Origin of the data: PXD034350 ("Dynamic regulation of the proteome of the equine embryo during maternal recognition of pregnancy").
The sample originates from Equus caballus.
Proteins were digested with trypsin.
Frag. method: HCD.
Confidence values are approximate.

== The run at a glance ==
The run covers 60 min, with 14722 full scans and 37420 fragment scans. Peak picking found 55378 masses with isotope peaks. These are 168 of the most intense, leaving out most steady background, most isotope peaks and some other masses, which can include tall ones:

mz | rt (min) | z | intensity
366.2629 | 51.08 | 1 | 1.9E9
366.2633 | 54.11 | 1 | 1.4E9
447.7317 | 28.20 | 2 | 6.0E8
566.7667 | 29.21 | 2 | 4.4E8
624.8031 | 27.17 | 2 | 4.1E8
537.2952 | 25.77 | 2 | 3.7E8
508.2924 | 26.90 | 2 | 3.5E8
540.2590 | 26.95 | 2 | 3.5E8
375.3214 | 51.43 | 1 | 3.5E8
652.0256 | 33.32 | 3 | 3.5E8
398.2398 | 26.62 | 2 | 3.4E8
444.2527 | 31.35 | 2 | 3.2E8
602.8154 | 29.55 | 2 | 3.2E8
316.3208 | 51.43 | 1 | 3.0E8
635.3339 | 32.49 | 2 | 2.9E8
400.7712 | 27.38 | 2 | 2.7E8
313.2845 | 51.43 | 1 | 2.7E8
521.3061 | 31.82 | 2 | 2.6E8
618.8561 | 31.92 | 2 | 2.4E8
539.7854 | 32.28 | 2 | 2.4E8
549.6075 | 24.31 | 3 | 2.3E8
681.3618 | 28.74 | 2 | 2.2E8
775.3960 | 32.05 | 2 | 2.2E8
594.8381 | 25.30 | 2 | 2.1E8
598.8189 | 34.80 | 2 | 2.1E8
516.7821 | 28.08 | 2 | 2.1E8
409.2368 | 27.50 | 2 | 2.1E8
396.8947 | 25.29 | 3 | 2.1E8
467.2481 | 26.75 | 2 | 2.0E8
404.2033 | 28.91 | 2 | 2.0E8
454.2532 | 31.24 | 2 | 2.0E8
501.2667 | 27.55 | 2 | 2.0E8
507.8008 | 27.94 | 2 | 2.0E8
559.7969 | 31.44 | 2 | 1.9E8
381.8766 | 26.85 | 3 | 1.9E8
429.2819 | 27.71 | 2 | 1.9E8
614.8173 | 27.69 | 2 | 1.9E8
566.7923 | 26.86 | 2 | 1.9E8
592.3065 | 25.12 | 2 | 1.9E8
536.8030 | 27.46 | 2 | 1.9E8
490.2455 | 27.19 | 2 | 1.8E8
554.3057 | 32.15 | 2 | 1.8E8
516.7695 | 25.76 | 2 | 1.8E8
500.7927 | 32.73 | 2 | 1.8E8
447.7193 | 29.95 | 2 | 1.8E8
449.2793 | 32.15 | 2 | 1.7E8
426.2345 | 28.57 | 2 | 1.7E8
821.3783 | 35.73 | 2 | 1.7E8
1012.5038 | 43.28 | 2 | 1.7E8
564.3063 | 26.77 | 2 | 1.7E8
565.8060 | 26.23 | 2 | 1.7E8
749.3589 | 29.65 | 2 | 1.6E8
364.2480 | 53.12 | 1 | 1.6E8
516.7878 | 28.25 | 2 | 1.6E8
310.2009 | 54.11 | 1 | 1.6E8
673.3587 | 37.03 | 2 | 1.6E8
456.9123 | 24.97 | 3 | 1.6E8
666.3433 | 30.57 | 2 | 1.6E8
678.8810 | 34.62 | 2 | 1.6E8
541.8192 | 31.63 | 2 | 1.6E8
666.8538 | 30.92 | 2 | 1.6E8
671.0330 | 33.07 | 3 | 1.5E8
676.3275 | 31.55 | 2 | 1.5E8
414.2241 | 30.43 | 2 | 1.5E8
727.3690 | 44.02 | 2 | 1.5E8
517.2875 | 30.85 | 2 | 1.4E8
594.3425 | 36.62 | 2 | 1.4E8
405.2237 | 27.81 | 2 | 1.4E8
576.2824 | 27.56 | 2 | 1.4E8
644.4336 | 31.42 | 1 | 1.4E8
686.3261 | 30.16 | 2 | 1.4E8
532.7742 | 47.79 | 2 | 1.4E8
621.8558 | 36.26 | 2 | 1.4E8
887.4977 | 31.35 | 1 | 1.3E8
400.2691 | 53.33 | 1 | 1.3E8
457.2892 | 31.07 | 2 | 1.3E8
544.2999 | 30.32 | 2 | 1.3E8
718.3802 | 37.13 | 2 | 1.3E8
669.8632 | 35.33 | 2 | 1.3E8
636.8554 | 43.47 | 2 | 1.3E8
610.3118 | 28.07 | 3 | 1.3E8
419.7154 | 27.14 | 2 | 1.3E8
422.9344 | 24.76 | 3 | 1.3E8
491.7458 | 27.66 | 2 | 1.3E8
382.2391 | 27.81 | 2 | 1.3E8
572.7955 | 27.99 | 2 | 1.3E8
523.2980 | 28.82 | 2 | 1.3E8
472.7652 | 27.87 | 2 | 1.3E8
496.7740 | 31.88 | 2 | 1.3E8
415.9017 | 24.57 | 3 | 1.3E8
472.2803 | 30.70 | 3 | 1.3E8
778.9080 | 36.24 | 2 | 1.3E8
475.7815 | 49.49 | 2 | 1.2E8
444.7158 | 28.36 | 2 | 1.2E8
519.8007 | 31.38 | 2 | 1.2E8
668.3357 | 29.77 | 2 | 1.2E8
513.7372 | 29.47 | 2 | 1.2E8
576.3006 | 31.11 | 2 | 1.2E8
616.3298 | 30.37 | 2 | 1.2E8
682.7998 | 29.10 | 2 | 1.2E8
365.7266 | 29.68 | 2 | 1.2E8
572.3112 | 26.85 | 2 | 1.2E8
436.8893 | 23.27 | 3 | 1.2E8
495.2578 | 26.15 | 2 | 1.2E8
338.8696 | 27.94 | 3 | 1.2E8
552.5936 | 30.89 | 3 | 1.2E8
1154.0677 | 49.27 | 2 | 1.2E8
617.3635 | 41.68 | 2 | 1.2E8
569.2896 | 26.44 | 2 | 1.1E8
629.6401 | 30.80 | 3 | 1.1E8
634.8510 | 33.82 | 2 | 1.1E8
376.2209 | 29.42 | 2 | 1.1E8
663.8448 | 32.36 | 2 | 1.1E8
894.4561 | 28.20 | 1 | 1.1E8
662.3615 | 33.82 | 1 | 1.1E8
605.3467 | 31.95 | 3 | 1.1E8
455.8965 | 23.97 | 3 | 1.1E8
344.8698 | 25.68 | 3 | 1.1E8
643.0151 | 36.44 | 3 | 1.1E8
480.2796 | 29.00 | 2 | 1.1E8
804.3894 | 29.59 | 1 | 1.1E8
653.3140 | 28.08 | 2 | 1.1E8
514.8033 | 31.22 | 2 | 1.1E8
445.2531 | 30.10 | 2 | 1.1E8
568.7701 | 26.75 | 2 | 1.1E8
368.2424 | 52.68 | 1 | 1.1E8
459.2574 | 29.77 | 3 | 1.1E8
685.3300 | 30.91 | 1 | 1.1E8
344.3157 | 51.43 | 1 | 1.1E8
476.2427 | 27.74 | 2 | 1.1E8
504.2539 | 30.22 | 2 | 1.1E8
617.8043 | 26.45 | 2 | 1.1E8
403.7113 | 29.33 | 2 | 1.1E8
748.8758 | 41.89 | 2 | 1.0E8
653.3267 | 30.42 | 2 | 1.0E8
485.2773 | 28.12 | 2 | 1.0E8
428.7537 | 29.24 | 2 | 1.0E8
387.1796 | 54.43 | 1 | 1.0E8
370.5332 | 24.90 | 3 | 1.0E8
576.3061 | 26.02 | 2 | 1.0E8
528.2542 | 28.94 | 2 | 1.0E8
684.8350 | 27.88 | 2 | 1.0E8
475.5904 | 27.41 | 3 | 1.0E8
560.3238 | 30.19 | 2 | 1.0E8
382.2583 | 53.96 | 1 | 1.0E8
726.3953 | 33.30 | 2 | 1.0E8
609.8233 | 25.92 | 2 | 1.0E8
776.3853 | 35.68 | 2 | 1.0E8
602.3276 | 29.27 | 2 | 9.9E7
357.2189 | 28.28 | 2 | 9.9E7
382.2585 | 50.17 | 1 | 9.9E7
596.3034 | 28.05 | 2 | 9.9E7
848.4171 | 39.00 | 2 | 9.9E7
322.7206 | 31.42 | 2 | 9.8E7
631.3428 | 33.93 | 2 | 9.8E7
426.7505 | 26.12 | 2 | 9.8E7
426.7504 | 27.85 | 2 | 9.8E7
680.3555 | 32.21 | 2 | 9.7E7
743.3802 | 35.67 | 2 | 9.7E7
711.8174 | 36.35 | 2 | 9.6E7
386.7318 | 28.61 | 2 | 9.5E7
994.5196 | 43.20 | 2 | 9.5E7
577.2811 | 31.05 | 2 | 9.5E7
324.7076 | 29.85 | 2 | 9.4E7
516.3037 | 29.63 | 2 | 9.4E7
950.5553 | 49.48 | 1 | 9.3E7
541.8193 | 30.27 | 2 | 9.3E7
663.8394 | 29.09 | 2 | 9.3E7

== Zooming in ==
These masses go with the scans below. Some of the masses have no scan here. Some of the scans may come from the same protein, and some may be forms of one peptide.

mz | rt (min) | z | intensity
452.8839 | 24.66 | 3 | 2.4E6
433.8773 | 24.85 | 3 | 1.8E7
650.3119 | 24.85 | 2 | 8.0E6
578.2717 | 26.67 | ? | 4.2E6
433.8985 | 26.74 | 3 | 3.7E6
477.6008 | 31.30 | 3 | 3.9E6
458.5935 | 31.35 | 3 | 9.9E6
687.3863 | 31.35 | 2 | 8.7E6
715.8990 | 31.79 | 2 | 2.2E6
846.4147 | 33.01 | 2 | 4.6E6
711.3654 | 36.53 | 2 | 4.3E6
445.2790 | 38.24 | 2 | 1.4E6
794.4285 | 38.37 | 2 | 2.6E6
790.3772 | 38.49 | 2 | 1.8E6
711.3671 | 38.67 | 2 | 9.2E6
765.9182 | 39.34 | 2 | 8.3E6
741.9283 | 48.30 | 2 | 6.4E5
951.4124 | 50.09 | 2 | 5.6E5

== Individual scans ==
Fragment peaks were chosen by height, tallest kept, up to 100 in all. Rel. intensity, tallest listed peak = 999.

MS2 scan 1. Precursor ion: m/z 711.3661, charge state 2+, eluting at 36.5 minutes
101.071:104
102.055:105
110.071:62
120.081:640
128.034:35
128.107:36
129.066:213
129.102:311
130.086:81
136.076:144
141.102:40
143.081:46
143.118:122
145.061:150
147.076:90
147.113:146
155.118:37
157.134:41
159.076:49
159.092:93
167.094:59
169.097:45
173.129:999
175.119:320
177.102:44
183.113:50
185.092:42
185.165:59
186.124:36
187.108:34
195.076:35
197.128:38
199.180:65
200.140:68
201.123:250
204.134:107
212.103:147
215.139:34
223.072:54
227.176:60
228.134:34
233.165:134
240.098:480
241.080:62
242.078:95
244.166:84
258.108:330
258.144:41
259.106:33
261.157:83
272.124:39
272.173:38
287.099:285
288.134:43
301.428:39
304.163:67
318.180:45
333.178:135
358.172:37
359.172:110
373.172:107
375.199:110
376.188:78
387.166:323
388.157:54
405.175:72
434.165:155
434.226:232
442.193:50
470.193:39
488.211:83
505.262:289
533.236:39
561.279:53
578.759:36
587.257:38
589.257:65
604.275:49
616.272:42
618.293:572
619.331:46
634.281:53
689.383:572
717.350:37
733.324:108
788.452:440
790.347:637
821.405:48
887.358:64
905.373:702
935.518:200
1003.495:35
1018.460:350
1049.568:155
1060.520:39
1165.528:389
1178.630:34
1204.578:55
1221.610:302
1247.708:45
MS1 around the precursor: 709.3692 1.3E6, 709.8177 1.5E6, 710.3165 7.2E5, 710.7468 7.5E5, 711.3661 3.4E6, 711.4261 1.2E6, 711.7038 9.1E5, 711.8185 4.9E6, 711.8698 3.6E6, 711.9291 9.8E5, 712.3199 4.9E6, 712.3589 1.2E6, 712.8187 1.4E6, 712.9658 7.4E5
Assigned peaks: 147.113 [y1]; 333.178 [y3]; 434.226 [y4]; 505.262 [y5]; 689.383 [y7]; 788.452 [y8]; 935.518 [y9]; 1049.568 [y10]; 1221.610 [y11]; 201.123 [b2]; 373.172 [b3]; 634.281 [b5]; 129.102 [y1-18]; 130.086 [y1-17]; 258.144 [y2-18]; 1204.578 [y11-17]; 183.113 [b2-18]; 470.193 [b4-17]; 616.272 [b5-18]; 173.129 [a2]; 318.180 [internal FVA]; 434.165 [internal D[Carbamidomethyl]NF]; 533.236 [internal VD[Carbamidomethyl]NF]; 102.055 [E immonium]; 120.081 [F immonium]
Call: TVD[Carbamidomethyl]NFVALATGEK - fairly confident, 90%
Source protein: Peptidyl-prolyl cis-trans isomerase (PPIB, A5YBL8)

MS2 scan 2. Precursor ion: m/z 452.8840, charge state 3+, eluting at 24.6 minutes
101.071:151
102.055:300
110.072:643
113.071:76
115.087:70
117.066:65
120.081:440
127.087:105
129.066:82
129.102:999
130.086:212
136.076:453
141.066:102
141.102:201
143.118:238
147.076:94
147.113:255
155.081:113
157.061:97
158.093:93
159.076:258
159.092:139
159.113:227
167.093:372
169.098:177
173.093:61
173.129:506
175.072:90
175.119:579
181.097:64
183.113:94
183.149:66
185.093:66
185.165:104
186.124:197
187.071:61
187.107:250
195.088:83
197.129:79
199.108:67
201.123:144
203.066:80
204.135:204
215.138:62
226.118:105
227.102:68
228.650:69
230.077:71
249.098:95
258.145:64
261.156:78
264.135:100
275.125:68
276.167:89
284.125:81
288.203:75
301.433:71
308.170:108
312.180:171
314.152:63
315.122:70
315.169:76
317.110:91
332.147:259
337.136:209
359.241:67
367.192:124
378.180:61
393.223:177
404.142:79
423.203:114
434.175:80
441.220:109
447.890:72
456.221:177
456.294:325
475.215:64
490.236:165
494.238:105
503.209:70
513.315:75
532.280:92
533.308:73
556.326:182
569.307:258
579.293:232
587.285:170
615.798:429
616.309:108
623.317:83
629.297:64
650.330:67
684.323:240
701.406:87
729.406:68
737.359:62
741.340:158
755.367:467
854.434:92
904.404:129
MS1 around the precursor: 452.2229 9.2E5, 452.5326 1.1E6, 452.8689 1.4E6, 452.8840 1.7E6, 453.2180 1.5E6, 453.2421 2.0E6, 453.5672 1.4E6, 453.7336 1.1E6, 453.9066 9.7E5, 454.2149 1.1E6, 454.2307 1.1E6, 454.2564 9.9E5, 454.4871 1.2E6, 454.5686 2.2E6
Assigned peaks: 147.113 [y1]; 456.221 [y3]; 569.307 [y4]; 684.323 [y5]; 755.367 [y6]; 854.434 [y7]; 629.297 [y11^2]; 187.107 [b2]; 503.209 [b5]; 129.102 [y1-18]; 130.086 [y1-17]; 737.359 [y6-18]; 169.098 [b2-18]; 159.113 [a2]; 475.215 [a5]; 317.110 [internal SDN]; 404.142 [internal SSDN]; 494.238 [internal ADLH[Carbamidomethyl]]; 110.072 [H immonium]
Call: VSSDNVADLH[Carbamidomethyl]DK - tentative, 50%; alternatively VSSDNVADLHD[Carbamidomethyl]K - doubtful, 25%; alternatively another sequence or form - doubtful, 25%
The peaks do not settle the modification site.
Source protein: Proteasome subunit beta (PSMB5, A0A5F5Q1R3), if the peptide is right

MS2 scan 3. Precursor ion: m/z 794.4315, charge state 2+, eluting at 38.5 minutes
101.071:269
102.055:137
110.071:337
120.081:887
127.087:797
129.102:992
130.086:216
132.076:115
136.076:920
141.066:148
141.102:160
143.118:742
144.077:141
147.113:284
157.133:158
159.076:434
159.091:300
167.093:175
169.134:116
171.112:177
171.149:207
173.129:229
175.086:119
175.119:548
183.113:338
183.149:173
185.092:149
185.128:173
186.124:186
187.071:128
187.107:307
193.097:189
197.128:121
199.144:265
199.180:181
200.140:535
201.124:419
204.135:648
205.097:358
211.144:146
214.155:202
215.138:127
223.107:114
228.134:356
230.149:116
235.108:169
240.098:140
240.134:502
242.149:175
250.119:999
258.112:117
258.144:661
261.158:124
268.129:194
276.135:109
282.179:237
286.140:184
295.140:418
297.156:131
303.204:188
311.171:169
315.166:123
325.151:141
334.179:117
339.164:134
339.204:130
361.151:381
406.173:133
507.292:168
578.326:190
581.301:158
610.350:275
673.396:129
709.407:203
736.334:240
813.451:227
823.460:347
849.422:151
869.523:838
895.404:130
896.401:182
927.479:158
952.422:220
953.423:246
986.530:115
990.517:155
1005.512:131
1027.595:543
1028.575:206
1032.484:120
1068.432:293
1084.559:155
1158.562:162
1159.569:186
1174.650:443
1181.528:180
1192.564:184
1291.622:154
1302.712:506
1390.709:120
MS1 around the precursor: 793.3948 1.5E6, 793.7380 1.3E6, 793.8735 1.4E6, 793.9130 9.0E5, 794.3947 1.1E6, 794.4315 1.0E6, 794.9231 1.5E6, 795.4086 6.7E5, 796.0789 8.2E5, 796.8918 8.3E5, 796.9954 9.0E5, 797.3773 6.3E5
Assigned peaks: 175.119 [y1]; 673.396 [y6]; 869.523 [y8]; 1027.595 [y10]; 1174.650 [y11]; 1302.712 [y13]; 286.140 [b2]; 268.129 [b2-18]; 325.151 [b3-18]; 159.076 [a1]; 258.144 [a2]; 315.166 [a3]; 228.134 [internal VGA]; 276.135 [internal GAF]; 120.081 [F immonium]
Call: E[Carbamidomethyl]VGAFGTPVINLGTR - tentative, 50%; alternatively [Carbamidomethyl]-EVGAFGTPVINLGTR - doubtful, 35%
The peaks do not settle the modification site.
Source protein: Bifunctional UDP-N-acetylglucosamine 2-epimerase/N-acetylmannosamine kinase (GNE, A0A5F5PZU5)

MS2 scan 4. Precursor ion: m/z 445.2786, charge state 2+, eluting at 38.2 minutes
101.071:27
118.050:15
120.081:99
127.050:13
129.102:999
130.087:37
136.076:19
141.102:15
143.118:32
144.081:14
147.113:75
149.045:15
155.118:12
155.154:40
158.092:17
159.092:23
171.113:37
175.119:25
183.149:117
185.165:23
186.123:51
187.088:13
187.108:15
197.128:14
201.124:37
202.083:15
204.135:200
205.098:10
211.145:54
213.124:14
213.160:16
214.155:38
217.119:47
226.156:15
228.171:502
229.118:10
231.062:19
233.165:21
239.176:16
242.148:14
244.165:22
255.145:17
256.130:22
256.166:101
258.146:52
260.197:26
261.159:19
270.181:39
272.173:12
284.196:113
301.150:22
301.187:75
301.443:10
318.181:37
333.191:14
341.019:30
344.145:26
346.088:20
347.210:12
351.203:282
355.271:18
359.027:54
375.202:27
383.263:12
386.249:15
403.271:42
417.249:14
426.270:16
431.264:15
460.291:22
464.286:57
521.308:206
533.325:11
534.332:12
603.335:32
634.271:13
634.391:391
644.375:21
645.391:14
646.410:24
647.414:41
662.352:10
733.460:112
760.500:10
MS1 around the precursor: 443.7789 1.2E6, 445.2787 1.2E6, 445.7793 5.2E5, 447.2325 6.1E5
Assigned peaks: 147.113 [y1]; 204.135 [y2]; 351.203 [y3]; 464.286 [y4]; 521.308 [y5]; 261.159 [y5^2]; 634.391 [y6]; 733.460 [y7]; 256.166 [b2]; 426.270 [b4]; 130.087 [y1-17]; 186.123 [y2-18]; 187.108 [y2-17]; 333.191 [y3-18]; 129.102 [a1]; 228.171 [a2]; 143.118 [internal IG-28]; 171.113 [internal IG]; 185.165 [internal VI-28]; 205.098 [internal FG]; 213.160 [internal VI]; 270.181 [internal VIG]; 284.196 [internal IGL]; 318.181 [internal GLF]; 375.202 [internal GLFG]; 383.263 [internal VIGL]; 431.264 [internal IGLF]; 120.081 [F immonium]
Call: [Carbamidomethyl]-VVIGLFGK - fairly confident, 90%
Source protein: Peptidyl-prolyl cis-trans isomerase (PPIB, A5YBL8)

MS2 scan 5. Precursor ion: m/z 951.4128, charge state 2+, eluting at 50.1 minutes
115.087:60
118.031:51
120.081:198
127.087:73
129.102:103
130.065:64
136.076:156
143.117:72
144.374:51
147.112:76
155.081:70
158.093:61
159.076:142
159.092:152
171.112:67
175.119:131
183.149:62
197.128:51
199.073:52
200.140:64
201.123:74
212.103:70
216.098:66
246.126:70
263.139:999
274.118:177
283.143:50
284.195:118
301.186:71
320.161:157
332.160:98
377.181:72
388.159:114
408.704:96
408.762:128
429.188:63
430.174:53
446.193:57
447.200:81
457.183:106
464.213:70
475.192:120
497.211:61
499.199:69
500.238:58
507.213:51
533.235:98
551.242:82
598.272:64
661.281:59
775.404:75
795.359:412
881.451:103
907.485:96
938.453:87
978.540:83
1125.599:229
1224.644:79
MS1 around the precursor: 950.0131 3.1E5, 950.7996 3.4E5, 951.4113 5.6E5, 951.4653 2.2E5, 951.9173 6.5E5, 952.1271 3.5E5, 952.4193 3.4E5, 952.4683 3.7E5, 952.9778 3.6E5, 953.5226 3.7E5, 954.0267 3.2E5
Assigned peaks: 263.139 [y2]; 320.161 [y3]; 377.181 [y4]; 464.213 [y5]; 551.242 [y6]; 795.359 [y8]; 274.118 [b2]; 388.159 [b3]; 475.192 [b4]; 661.281 [b5]; 533.235 [y6-18]; 457.183 [b4-18]; 246.126 [a2]; 447.200 [a4]; 127.087 [internal GP-28]; 155.081 [internal GP]; 212.103 [internal NP]; 332.160 [internal PFS]; 120.081 [F immonium]; 159.092 [W immonium]
Call: SWNSWQGFNPFSSGGPF - confident, 99%
Source protein: DnaJ homolog subfamily C member 3 (DNAJC3, F6XRJ3)

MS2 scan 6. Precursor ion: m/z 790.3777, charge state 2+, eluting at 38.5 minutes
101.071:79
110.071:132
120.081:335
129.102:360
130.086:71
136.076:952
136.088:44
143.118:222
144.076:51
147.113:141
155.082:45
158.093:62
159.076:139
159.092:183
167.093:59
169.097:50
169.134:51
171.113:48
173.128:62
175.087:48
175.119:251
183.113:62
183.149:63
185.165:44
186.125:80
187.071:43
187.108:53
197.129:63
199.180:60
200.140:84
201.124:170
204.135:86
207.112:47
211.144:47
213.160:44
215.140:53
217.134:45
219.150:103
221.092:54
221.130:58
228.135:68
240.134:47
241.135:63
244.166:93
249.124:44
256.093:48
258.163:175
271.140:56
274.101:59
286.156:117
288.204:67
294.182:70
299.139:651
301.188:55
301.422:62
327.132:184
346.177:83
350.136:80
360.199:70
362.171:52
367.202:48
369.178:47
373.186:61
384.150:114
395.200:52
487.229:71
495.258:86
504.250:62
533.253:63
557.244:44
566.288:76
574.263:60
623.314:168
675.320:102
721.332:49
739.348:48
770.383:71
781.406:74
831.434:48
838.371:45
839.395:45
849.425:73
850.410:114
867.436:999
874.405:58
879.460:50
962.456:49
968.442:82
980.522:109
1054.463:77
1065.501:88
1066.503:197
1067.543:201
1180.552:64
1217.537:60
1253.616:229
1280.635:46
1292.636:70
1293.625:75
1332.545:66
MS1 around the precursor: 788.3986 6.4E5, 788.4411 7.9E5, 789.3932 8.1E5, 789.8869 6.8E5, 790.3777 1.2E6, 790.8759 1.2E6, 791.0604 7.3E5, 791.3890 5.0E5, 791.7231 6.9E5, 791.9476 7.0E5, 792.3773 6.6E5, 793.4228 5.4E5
Assigned peaks: 147.113 [y1]; 294.182 [y2]; 495.258 [y4]; 566.288 [y5]; 623.314 [y6]; 770.383 [y7]; 867.436 [y8]; 980.522 [y9]; 1067.543 [y10]; 1253.616 [y12]; 327.132 [b2]; 384.150 [b3]; 129.102 [y1-18]; 130.086 [y1-17]; 849.425 [y8-18]; 850.410 [y8-17]; 299.139 [a2]; 159.076 [internal GE-28]; 173.128 [internal SL-28]; 183.113 [internal SL-18]; 183.149 [internal LP-28]; 187.071 [internal GE]; 201.124 [internal SL]; 211.144 [internal LP]; 221.092 [internal YG]; 256.093 [internal GES-18]; 274.101 [internal GES]; 350.136 [internal YGE]; 373.186 [internal PFGA]; 487.229 [internal PFGAN]; 574.263 [internal PFGANS]; 120.081 [F immonium]; 136.076 [Y immonium]
Call: YYGESLPFGANSFK - confident, 99%
Source protein: Lysosomal Pro-X carboxypeptidase (PRCP, F6UJZ8)

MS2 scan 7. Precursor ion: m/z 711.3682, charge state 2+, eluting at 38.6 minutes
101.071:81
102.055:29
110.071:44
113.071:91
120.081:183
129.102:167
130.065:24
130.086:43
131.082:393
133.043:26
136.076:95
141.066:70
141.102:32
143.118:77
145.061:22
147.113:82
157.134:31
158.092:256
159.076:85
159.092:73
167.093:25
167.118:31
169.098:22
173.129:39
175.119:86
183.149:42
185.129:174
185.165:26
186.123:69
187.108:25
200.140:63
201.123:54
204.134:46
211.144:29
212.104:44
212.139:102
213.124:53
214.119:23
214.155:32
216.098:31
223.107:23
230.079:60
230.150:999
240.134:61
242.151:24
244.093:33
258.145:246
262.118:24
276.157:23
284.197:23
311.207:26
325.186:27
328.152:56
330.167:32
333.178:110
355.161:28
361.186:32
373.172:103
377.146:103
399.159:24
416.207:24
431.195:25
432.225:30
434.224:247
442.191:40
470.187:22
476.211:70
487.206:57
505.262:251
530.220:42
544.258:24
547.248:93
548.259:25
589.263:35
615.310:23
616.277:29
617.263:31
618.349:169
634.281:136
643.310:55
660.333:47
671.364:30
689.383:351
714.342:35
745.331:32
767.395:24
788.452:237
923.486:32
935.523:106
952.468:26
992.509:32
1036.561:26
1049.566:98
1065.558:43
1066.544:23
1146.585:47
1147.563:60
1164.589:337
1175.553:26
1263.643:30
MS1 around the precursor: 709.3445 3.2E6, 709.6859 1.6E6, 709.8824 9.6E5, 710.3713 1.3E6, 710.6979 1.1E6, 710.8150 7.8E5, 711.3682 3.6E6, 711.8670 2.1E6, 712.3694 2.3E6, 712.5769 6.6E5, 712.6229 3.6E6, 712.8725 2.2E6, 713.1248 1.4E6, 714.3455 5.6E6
Same precursor as scan 1, but 2 min later. A modification may sit on another residue here, which would move the fragments between the two sites. Shared peaks include that scan's y1, y3, y4, y5, y7, y8, y9 and y10.
Assigned peaks: 147.113 [y1]; 276.157 [y2]; 333.178 [y3]; 434.224 [y4]; 505.262 [y5]; 618.349 [y6]; 689.383 [y7]; 788.452 [y8]; 935.523 [y9]; 1049.566 [y10]; 1164.589 [y11]; 1263.643 [y12]; 159.076 [b1]; 258.145 [b2]; 373.172 [b3]; 634.281 [b5]; 1146.585 [b11]; 129.102 [y1-18]; 130.086 [y1-17]; 671.364 [y7-18]; 1147.563 [y11-17]; 240.134 [b2-18]; 355.161 [b3-18]; 470.187 [b4-17]; 616.277 [b5-18]; 617.263 [b5-17]; 131.082 [a1]; 230.150 [a2]; 157.134 [internal AL-28]; 185.129 [internal AL]; 230.079 [internal DN]; 262.118 [internal NF]; 284.197 [internal VAL]; 361.186 [internal NFV]; 377.146 [internal DNF]; 432.225 [internal NFVA]; 476.211 [internal VDNF]; 102.055 [E immonium]; 120.081 [F immonium]
Call: [Carbamidomethyl]-TVDNFVALATGEK - leaning, 80%; alternatively another sequence or form - doubtful, 20%
Source protein: Peptidyl-prolyl cis-trans isomerase (PPIB, A5YBL8), if the peptide is right

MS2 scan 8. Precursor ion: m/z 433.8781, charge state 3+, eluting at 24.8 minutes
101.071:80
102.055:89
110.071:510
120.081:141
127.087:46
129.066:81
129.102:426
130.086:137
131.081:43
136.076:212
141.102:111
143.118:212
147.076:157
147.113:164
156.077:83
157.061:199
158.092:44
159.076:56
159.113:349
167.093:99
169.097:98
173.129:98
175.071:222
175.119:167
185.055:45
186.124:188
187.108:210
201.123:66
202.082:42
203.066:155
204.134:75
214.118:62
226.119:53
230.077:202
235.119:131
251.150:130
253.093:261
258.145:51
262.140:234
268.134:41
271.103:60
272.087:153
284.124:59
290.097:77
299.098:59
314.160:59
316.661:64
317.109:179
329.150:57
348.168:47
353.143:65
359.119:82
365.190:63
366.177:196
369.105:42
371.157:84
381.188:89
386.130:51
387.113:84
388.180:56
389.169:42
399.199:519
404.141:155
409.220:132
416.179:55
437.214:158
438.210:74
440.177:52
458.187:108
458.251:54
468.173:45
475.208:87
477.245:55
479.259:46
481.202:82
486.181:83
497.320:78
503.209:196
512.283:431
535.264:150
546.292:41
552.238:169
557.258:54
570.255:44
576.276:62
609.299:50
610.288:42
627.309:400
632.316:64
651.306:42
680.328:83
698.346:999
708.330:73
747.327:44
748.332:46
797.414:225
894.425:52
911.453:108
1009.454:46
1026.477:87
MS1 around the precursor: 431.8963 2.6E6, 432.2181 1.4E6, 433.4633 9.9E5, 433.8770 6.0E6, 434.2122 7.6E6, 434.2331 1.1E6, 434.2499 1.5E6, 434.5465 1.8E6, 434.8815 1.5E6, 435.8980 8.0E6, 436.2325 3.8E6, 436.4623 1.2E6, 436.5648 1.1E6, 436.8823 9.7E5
Assigned peaks: 147.113 [y1]; 262.140 [y2]; 399.199 [y3]; 512.283 [y4]; 627.309 [y5]; 314.160 [y5^2]; 698.346 [y6]; 797.414 [y7]; 911.453 [y8]; 1026.477 [y9]; 557.258 [y10^2]; 187.108 [b2]; 389.169 [b4]; 503.209 [b5]; 129.102 [y1-18]; 130.086 [y1-17]; 381.188 [y3-18]; 609.299 [y5-18]; 610.288 [y5-17]; 894.425 [y8-17]; 1009.454 [y9-17]; 169.097 [b2-18]; 371.157 [b4-18]; 486.181 [b5-17]; 159.113 [a2]; 147.076 [internal SS-28]; 157.061 [internal SS-18]; 175.071 [internal SS]; 185.055 [internal SD-18]; 186.124 [internal NV-28]; 202.082 [internal DN-28]; 203.066 [internal SD]; 214.118 [internal NV]; 230.077 [internal DN]; 251.150 [internal LH]; 253.093 [internal HD]; 272.087 [internal SSD-18]; 290.097 [internal SSD]; 299.098 [internal SDN-18]; 317.109 [internal SDN]; 366.177 [internal DLH]; 404.141 [internal SSDN]; 416.179 [internal SDNV]; 437.214 [internal ADLH]; 481.202 [internal DLHD]; 110.071 [H immonium]
Call: VSSDNVADLHDK - confident, 99%
Source protein: Proteasome subunit beta (PSMB5, A0A5F5Q1R3)

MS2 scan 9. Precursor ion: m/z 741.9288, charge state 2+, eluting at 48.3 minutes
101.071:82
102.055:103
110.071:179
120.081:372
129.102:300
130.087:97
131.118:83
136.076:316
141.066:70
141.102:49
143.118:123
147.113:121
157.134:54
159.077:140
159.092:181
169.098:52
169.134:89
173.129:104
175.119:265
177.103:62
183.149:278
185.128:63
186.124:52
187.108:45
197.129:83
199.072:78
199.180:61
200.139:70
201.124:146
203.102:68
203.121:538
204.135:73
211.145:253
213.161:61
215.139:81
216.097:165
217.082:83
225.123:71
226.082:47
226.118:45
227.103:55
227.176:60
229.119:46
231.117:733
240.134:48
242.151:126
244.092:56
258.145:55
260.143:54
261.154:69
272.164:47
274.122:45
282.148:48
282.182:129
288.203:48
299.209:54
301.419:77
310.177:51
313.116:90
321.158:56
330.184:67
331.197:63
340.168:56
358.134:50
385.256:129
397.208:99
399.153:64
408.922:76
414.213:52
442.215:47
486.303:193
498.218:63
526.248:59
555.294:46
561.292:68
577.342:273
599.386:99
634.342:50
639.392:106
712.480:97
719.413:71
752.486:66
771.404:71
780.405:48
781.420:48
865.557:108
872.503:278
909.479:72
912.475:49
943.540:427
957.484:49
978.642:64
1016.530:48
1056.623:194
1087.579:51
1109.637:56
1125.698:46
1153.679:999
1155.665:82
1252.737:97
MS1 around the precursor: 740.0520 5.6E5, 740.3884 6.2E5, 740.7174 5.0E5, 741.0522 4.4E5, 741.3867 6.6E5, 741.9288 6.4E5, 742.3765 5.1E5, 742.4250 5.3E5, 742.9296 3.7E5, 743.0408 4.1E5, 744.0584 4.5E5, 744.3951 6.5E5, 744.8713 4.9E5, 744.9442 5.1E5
Assigned peaks: 175.119 [y1]; 288.203 [y2]; 385.256 [y3]; 486.303 [y4]; 599.386 [y5]; 872.503 [y7]; 943.540 [y8]; 1056.623 [y9]; 1153.679 [y10]; 577.342 [y10^2]; 1252.737 [y11]; 231.117 [b2]; 330.184 [b3]; 203.121 [a2]; 282.182 [internal PLA]; 442.215 [internal PLAC[Carbamidomethyl]]; 555.294 [internal PLAC[Carbamidomethyl]L]
Call: MVVPLAC[Carbamidomethyl]LLTPLR - confident, 99%
Source protein: Protein transport protein SEC23 (SEC23B, A0A9L0T0U2)

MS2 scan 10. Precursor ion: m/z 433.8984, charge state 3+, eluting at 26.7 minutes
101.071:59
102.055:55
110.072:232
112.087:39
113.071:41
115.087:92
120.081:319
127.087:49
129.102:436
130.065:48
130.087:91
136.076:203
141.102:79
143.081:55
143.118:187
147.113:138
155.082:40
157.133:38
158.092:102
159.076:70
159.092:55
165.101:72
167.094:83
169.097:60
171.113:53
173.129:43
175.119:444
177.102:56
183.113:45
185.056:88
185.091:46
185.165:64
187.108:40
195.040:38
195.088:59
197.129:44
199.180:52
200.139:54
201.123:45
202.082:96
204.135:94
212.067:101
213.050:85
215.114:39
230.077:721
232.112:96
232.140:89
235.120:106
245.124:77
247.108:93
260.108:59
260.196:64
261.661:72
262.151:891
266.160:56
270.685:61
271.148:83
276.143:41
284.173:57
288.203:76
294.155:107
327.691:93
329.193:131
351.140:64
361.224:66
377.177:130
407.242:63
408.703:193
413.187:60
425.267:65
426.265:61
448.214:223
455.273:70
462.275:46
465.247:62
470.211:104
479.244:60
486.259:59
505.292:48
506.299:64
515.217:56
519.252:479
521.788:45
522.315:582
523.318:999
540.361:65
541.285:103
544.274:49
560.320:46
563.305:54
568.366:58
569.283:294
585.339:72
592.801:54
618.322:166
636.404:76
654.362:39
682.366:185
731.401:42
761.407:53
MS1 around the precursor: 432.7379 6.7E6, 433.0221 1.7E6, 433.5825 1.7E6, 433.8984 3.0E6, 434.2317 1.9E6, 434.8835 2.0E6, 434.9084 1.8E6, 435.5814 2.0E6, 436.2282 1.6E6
Assigned peaks: 175.119 [y1]; 262.151 [y2]; 377.177 [y3]; 448.214 [y4]; 519.252 [y5]; 618.322 [y6]; 731.401 [y7]; 470.211 [b4]; 569.283 [b5]; 682.366 [b6]; 158.092 [y1-17]; 245.124 [y2-17]; 276.143 [b5-18^2]; 541.285 [a5]; 294.155 [internal HGV]; 407.242 [internal HGVI]; 101.071 [Q immonium]; 110.072 [H immonium]; 112.087 [R-17 immonium]; 120.081 [F immonium]
Call: FQHGVIVAADSR - confident, 99%
Source protein: Proteasome subunit beta (PSMB5, A0A5F5Q1R3)

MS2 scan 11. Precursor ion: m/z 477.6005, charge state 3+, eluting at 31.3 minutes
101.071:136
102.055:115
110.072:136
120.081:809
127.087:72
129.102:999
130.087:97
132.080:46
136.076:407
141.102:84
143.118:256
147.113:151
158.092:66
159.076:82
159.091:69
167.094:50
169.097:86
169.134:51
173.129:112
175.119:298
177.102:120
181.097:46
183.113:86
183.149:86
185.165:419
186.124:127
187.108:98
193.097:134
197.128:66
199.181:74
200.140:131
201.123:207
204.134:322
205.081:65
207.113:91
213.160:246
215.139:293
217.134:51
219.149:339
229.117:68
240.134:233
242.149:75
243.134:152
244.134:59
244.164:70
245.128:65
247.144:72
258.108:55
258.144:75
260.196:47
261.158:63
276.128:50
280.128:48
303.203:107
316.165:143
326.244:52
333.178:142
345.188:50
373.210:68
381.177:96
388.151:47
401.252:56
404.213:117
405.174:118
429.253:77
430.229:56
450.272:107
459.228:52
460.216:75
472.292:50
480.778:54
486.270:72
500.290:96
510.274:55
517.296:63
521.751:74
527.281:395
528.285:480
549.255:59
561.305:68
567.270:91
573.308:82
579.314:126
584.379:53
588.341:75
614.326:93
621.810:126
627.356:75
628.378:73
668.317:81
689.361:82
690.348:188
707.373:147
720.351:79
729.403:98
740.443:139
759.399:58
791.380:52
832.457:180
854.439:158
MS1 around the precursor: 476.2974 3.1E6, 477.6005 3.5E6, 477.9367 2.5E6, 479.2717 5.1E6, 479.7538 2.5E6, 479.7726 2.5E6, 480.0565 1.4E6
Assigned peaks: 205.081 [y1]; 333.178 [y2]; 167.094 [y2^2]; 404.213 [y3]; 517.296 [y4]; 588.341 [y5]; 832.457 [y7]; 480.778 [y8^2]; 243.134 [b2]; 215.139 [a2]; 102.055 [E immonium]; 120.081 [F immonium]
Call: IEVEKPFAIAKE[Carbamidomethyl] - leaning, 70%; alternatively another sequence or form - doubtful, 30%
Source protein: Peptidyl-prolyl cis-trans isomerase (PPIB, A5YBL8), if the peptide is right

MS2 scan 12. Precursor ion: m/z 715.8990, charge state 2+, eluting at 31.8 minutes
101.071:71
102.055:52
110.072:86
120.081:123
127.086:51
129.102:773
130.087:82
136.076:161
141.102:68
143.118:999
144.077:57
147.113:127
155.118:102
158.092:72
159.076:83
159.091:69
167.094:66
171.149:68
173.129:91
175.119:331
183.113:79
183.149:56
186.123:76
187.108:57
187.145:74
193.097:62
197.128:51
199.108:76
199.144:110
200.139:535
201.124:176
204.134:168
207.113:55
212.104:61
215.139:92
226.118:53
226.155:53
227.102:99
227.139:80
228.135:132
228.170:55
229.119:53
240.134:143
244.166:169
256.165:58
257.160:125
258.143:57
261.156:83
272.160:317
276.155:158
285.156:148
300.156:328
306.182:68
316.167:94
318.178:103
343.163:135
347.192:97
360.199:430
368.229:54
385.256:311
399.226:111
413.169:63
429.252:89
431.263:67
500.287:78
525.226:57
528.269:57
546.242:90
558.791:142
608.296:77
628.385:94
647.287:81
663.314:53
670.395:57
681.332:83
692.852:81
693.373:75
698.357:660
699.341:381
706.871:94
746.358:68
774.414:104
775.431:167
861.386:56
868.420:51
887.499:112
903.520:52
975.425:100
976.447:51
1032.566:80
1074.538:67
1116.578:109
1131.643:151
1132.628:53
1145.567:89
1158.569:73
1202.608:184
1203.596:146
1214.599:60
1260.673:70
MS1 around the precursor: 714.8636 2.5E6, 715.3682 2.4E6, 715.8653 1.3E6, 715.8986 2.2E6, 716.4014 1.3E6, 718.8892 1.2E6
Assigned peaks: 276.155 [y2]; 347.192 [y3]; 775.431 [y7]; 903.520 [y8]; 1032.566 [y9]; 1131.643 [y10]; 1260.673 [y11]; 300.156 [b2]; 399.226 [b3]; 528.269 [b4]; 258.143 [y2-18]; 143.118 [a1]; 272.160 [a2]; 256.165 [internal AIA]; 316.167 [internal PFA]; 429.252 [internal PFAI]; 500.287 [internal PFAIA]; 628.385 [internal PFAIAK]; 102.055 [E immonium]; 120.081 [F immonium]
Call: [Carbamidomethyl]-IEVEKPFAIAKE - tentative, 60%; alternatively IE[Carbamidomethyl]VEKPFAIAKE - doubtful, 10%; alternatively another sequence or form - doubtful, 30%
The peaks do not settle the modification site.
Source protein: Peptidyl-prolyl cis-trans isomerase (PPIB, A5YBL8), if the peptide is right

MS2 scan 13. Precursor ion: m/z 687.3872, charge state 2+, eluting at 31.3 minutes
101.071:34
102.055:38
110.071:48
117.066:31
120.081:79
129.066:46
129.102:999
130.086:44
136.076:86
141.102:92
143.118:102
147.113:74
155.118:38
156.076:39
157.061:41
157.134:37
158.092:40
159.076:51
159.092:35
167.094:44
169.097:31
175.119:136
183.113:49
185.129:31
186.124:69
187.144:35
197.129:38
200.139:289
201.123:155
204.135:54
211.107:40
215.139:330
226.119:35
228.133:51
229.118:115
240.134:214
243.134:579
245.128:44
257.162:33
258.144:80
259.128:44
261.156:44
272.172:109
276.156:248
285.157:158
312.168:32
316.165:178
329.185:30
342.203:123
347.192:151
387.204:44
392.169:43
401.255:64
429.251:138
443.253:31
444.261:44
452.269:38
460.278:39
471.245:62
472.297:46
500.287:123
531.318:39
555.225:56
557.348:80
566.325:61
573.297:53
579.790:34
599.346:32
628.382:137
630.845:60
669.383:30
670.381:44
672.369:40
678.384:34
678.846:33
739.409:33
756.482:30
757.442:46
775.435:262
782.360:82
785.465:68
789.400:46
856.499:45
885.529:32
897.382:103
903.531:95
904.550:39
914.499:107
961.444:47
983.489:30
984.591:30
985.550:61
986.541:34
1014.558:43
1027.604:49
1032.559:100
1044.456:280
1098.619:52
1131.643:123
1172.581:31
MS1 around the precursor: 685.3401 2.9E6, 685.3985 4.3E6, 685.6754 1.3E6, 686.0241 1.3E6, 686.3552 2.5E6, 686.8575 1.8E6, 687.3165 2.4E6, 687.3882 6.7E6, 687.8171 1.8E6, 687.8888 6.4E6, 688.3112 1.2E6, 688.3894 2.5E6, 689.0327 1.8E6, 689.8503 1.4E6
Assigned peaks: 276.156 [y2]; 347.192 [y3]; 460.278 [y4]; 531.318 [y5]; 678.384 [y6]; 775.435 [y7]; 903.531 [y8]; 452.269 [y8^2]; 1131.643 [y10]; 566.325 [y10^2]; 630.845 [y11^2]; 243.134 [b2]; 342.203 [b3]; 471.245 [b4]; 599.346 [b5]; 914.499 [b8]; 1098.619 [b10]; 258.144 [y2-18]; 259.128 [y2-17]; 329.185 [y3-18]; 443.253 [y4-17]; 1014.558 [y9-18]; 215.139 [a2]; 316.165 [internal PFA]; 429.251 [internal PFAI]; 444.261 [internal KPFA]; 500.287 [internal PFAIA]; 628.382 [internal PFAIAK]; 102.055 [E immonium]; 120.081 [F immonium]
Call: IEVEKPFAIAKE - confident, 99%
Source protein: Peptidyl-prolyl cis-trans isomerase (PPIB, A5YBL8)

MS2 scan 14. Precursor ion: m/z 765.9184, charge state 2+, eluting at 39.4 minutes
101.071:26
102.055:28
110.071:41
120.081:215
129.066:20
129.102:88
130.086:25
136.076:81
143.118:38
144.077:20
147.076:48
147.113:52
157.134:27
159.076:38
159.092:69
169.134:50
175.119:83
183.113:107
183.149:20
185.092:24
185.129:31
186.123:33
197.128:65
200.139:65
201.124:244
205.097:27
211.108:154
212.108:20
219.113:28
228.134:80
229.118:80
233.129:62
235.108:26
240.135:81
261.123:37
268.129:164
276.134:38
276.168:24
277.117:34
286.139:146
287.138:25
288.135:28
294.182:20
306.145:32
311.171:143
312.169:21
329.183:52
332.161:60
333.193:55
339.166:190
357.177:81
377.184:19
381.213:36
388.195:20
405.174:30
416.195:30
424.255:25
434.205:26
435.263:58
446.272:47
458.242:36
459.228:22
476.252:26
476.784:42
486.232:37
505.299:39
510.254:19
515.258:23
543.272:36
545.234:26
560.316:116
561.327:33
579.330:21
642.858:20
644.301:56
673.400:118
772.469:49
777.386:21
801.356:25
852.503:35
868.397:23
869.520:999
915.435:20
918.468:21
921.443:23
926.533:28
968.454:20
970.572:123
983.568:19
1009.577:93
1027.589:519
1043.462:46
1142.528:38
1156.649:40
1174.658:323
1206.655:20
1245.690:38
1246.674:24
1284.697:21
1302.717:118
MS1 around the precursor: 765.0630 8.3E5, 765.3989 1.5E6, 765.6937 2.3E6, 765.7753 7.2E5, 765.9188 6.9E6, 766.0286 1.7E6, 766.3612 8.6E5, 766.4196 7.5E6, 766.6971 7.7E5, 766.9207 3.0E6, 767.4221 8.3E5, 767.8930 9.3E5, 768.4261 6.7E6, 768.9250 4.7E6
Assigned peaks: 175.119 [y1]; 276.168 [y2]; 446.272 [y4]; 560.316 [y5]; 673.400 [y6]; 772.469 [y7]; 869.520 [y8]; 435.263 [y8^2]; 970.572 [y9]; 1027.589 [y10]; 1174.658 [y11]; 1245.690 [y12]; 1302.717 [y13]; 229.118 [b2]; 286.139 [b3]; 357.177 [b4]; 476.784 [y9-18^2]; 1009.577 [y10-18]; 505.299 [y10-18^2]; 1156.649 [y11-18]; 1284.697 [y13-18]; 642.858 [y13-18^2]; 211.108 [b2-18]; 268.129 [b3-18]; 339.166 [b4-18]; 486.232 [b5-18]; 644.301 [b7-18]; 102.055 [a1]; 201.124 [a2]; 329.183 [a4]; 101.071 [internal GA-28]; 129.066 [internal GA]; 159.076 [internal GT]; 169.134 [internal PV-28]; 197.128 [internal PV]; 200.139 [internal IN-28]; 205.097 [internal FG]; 219.113 [internal AF]; 228.134 [internal IN]; 276.134 [internal GAF]; 288.135 [internal FGT-18]; 306.145 [internal FGT]; 377.184 [internal AFGT]; 424.255 [internal PVIN]; 120.081 [F immonium]
Call: EVGAFGTPVINLGTR - confident, 99%
Source protein: Bifunctional UDP-N-acetylglucosamine 2-epimerase/N-acetylmannosamine kinase (GNE, A0A5F5PZU5)

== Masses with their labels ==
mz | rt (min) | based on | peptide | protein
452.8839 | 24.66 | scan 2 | VSSDNVADLH[Carbamidomethyl]DK (only a guess) | PSMB5, if the peptide is right
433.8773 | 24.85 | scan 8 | VSSDNVADLHDK | PSMB5
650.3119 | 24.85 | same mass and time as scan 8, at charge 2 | VSSDNVADLHDK | PSMB5
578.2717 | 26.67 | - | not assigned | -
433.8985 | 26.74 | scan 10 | FQHGVIVAADSR | PSMB5
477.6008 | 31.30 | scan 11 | IEVEKPFAIAKE[Carbamidomethyl] (uncertain) | PPIB, if the peptide is right
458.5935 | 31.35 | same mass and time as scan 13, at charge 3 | IEVEKPFAIAKE | PPIB
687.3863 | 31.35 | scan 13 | IEVEKPFAIAKE | PPIB
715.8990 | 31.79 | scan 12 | [Carbamidomethyl]-IEVEKPFAIAKE (uncertain) | PPIB, if the peptide is right
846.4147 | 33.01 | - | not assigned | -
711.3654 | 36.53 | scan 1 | TVD[Carbamidomethyl]NFVALATGEK | PPIB
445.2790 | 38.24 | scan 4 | [Carbamidomethyl]-VVIGLFGK | PPIB
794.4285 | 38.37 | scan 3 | E[Carbamidomethyl]VGAFGTPVINLGTR (site uncertain) | GNE
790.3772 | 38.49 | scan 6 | YYGESLPFGANSFK | PRCP
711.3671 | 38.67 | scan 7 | [Carbamidomethyl]-TVDNFVALATGEK (uncertain) | PPIB, if the peptide is right
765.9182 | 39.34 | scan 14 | EVGAFGTPVINLGTR | GNE
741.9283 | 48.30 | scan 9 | MVVPLAC[Carbamidomethyl]LLTPLR | SEC23B
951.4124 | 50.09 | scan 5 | SWNSWQGFNPFSSGGPF | DNAJC3

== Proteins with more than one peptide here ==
- Scans 1, 4 and 13: 3 peptides of Peptidyl-prolyl cis-trans isomerase (PPIB, A5YBL8). These scans cover residues 60-67, 72-84 and 205-216 of its 216 residues. Scans 7, 11 and 12 may belong here too.
- Scans 8 and 10: 2 peptides of Proteasome subunit beta (PSMB5, A0A5F5Q1R3). These scans cover residues 67-78 and 246-257 of its 257 residues. Scan 2 may belong here too.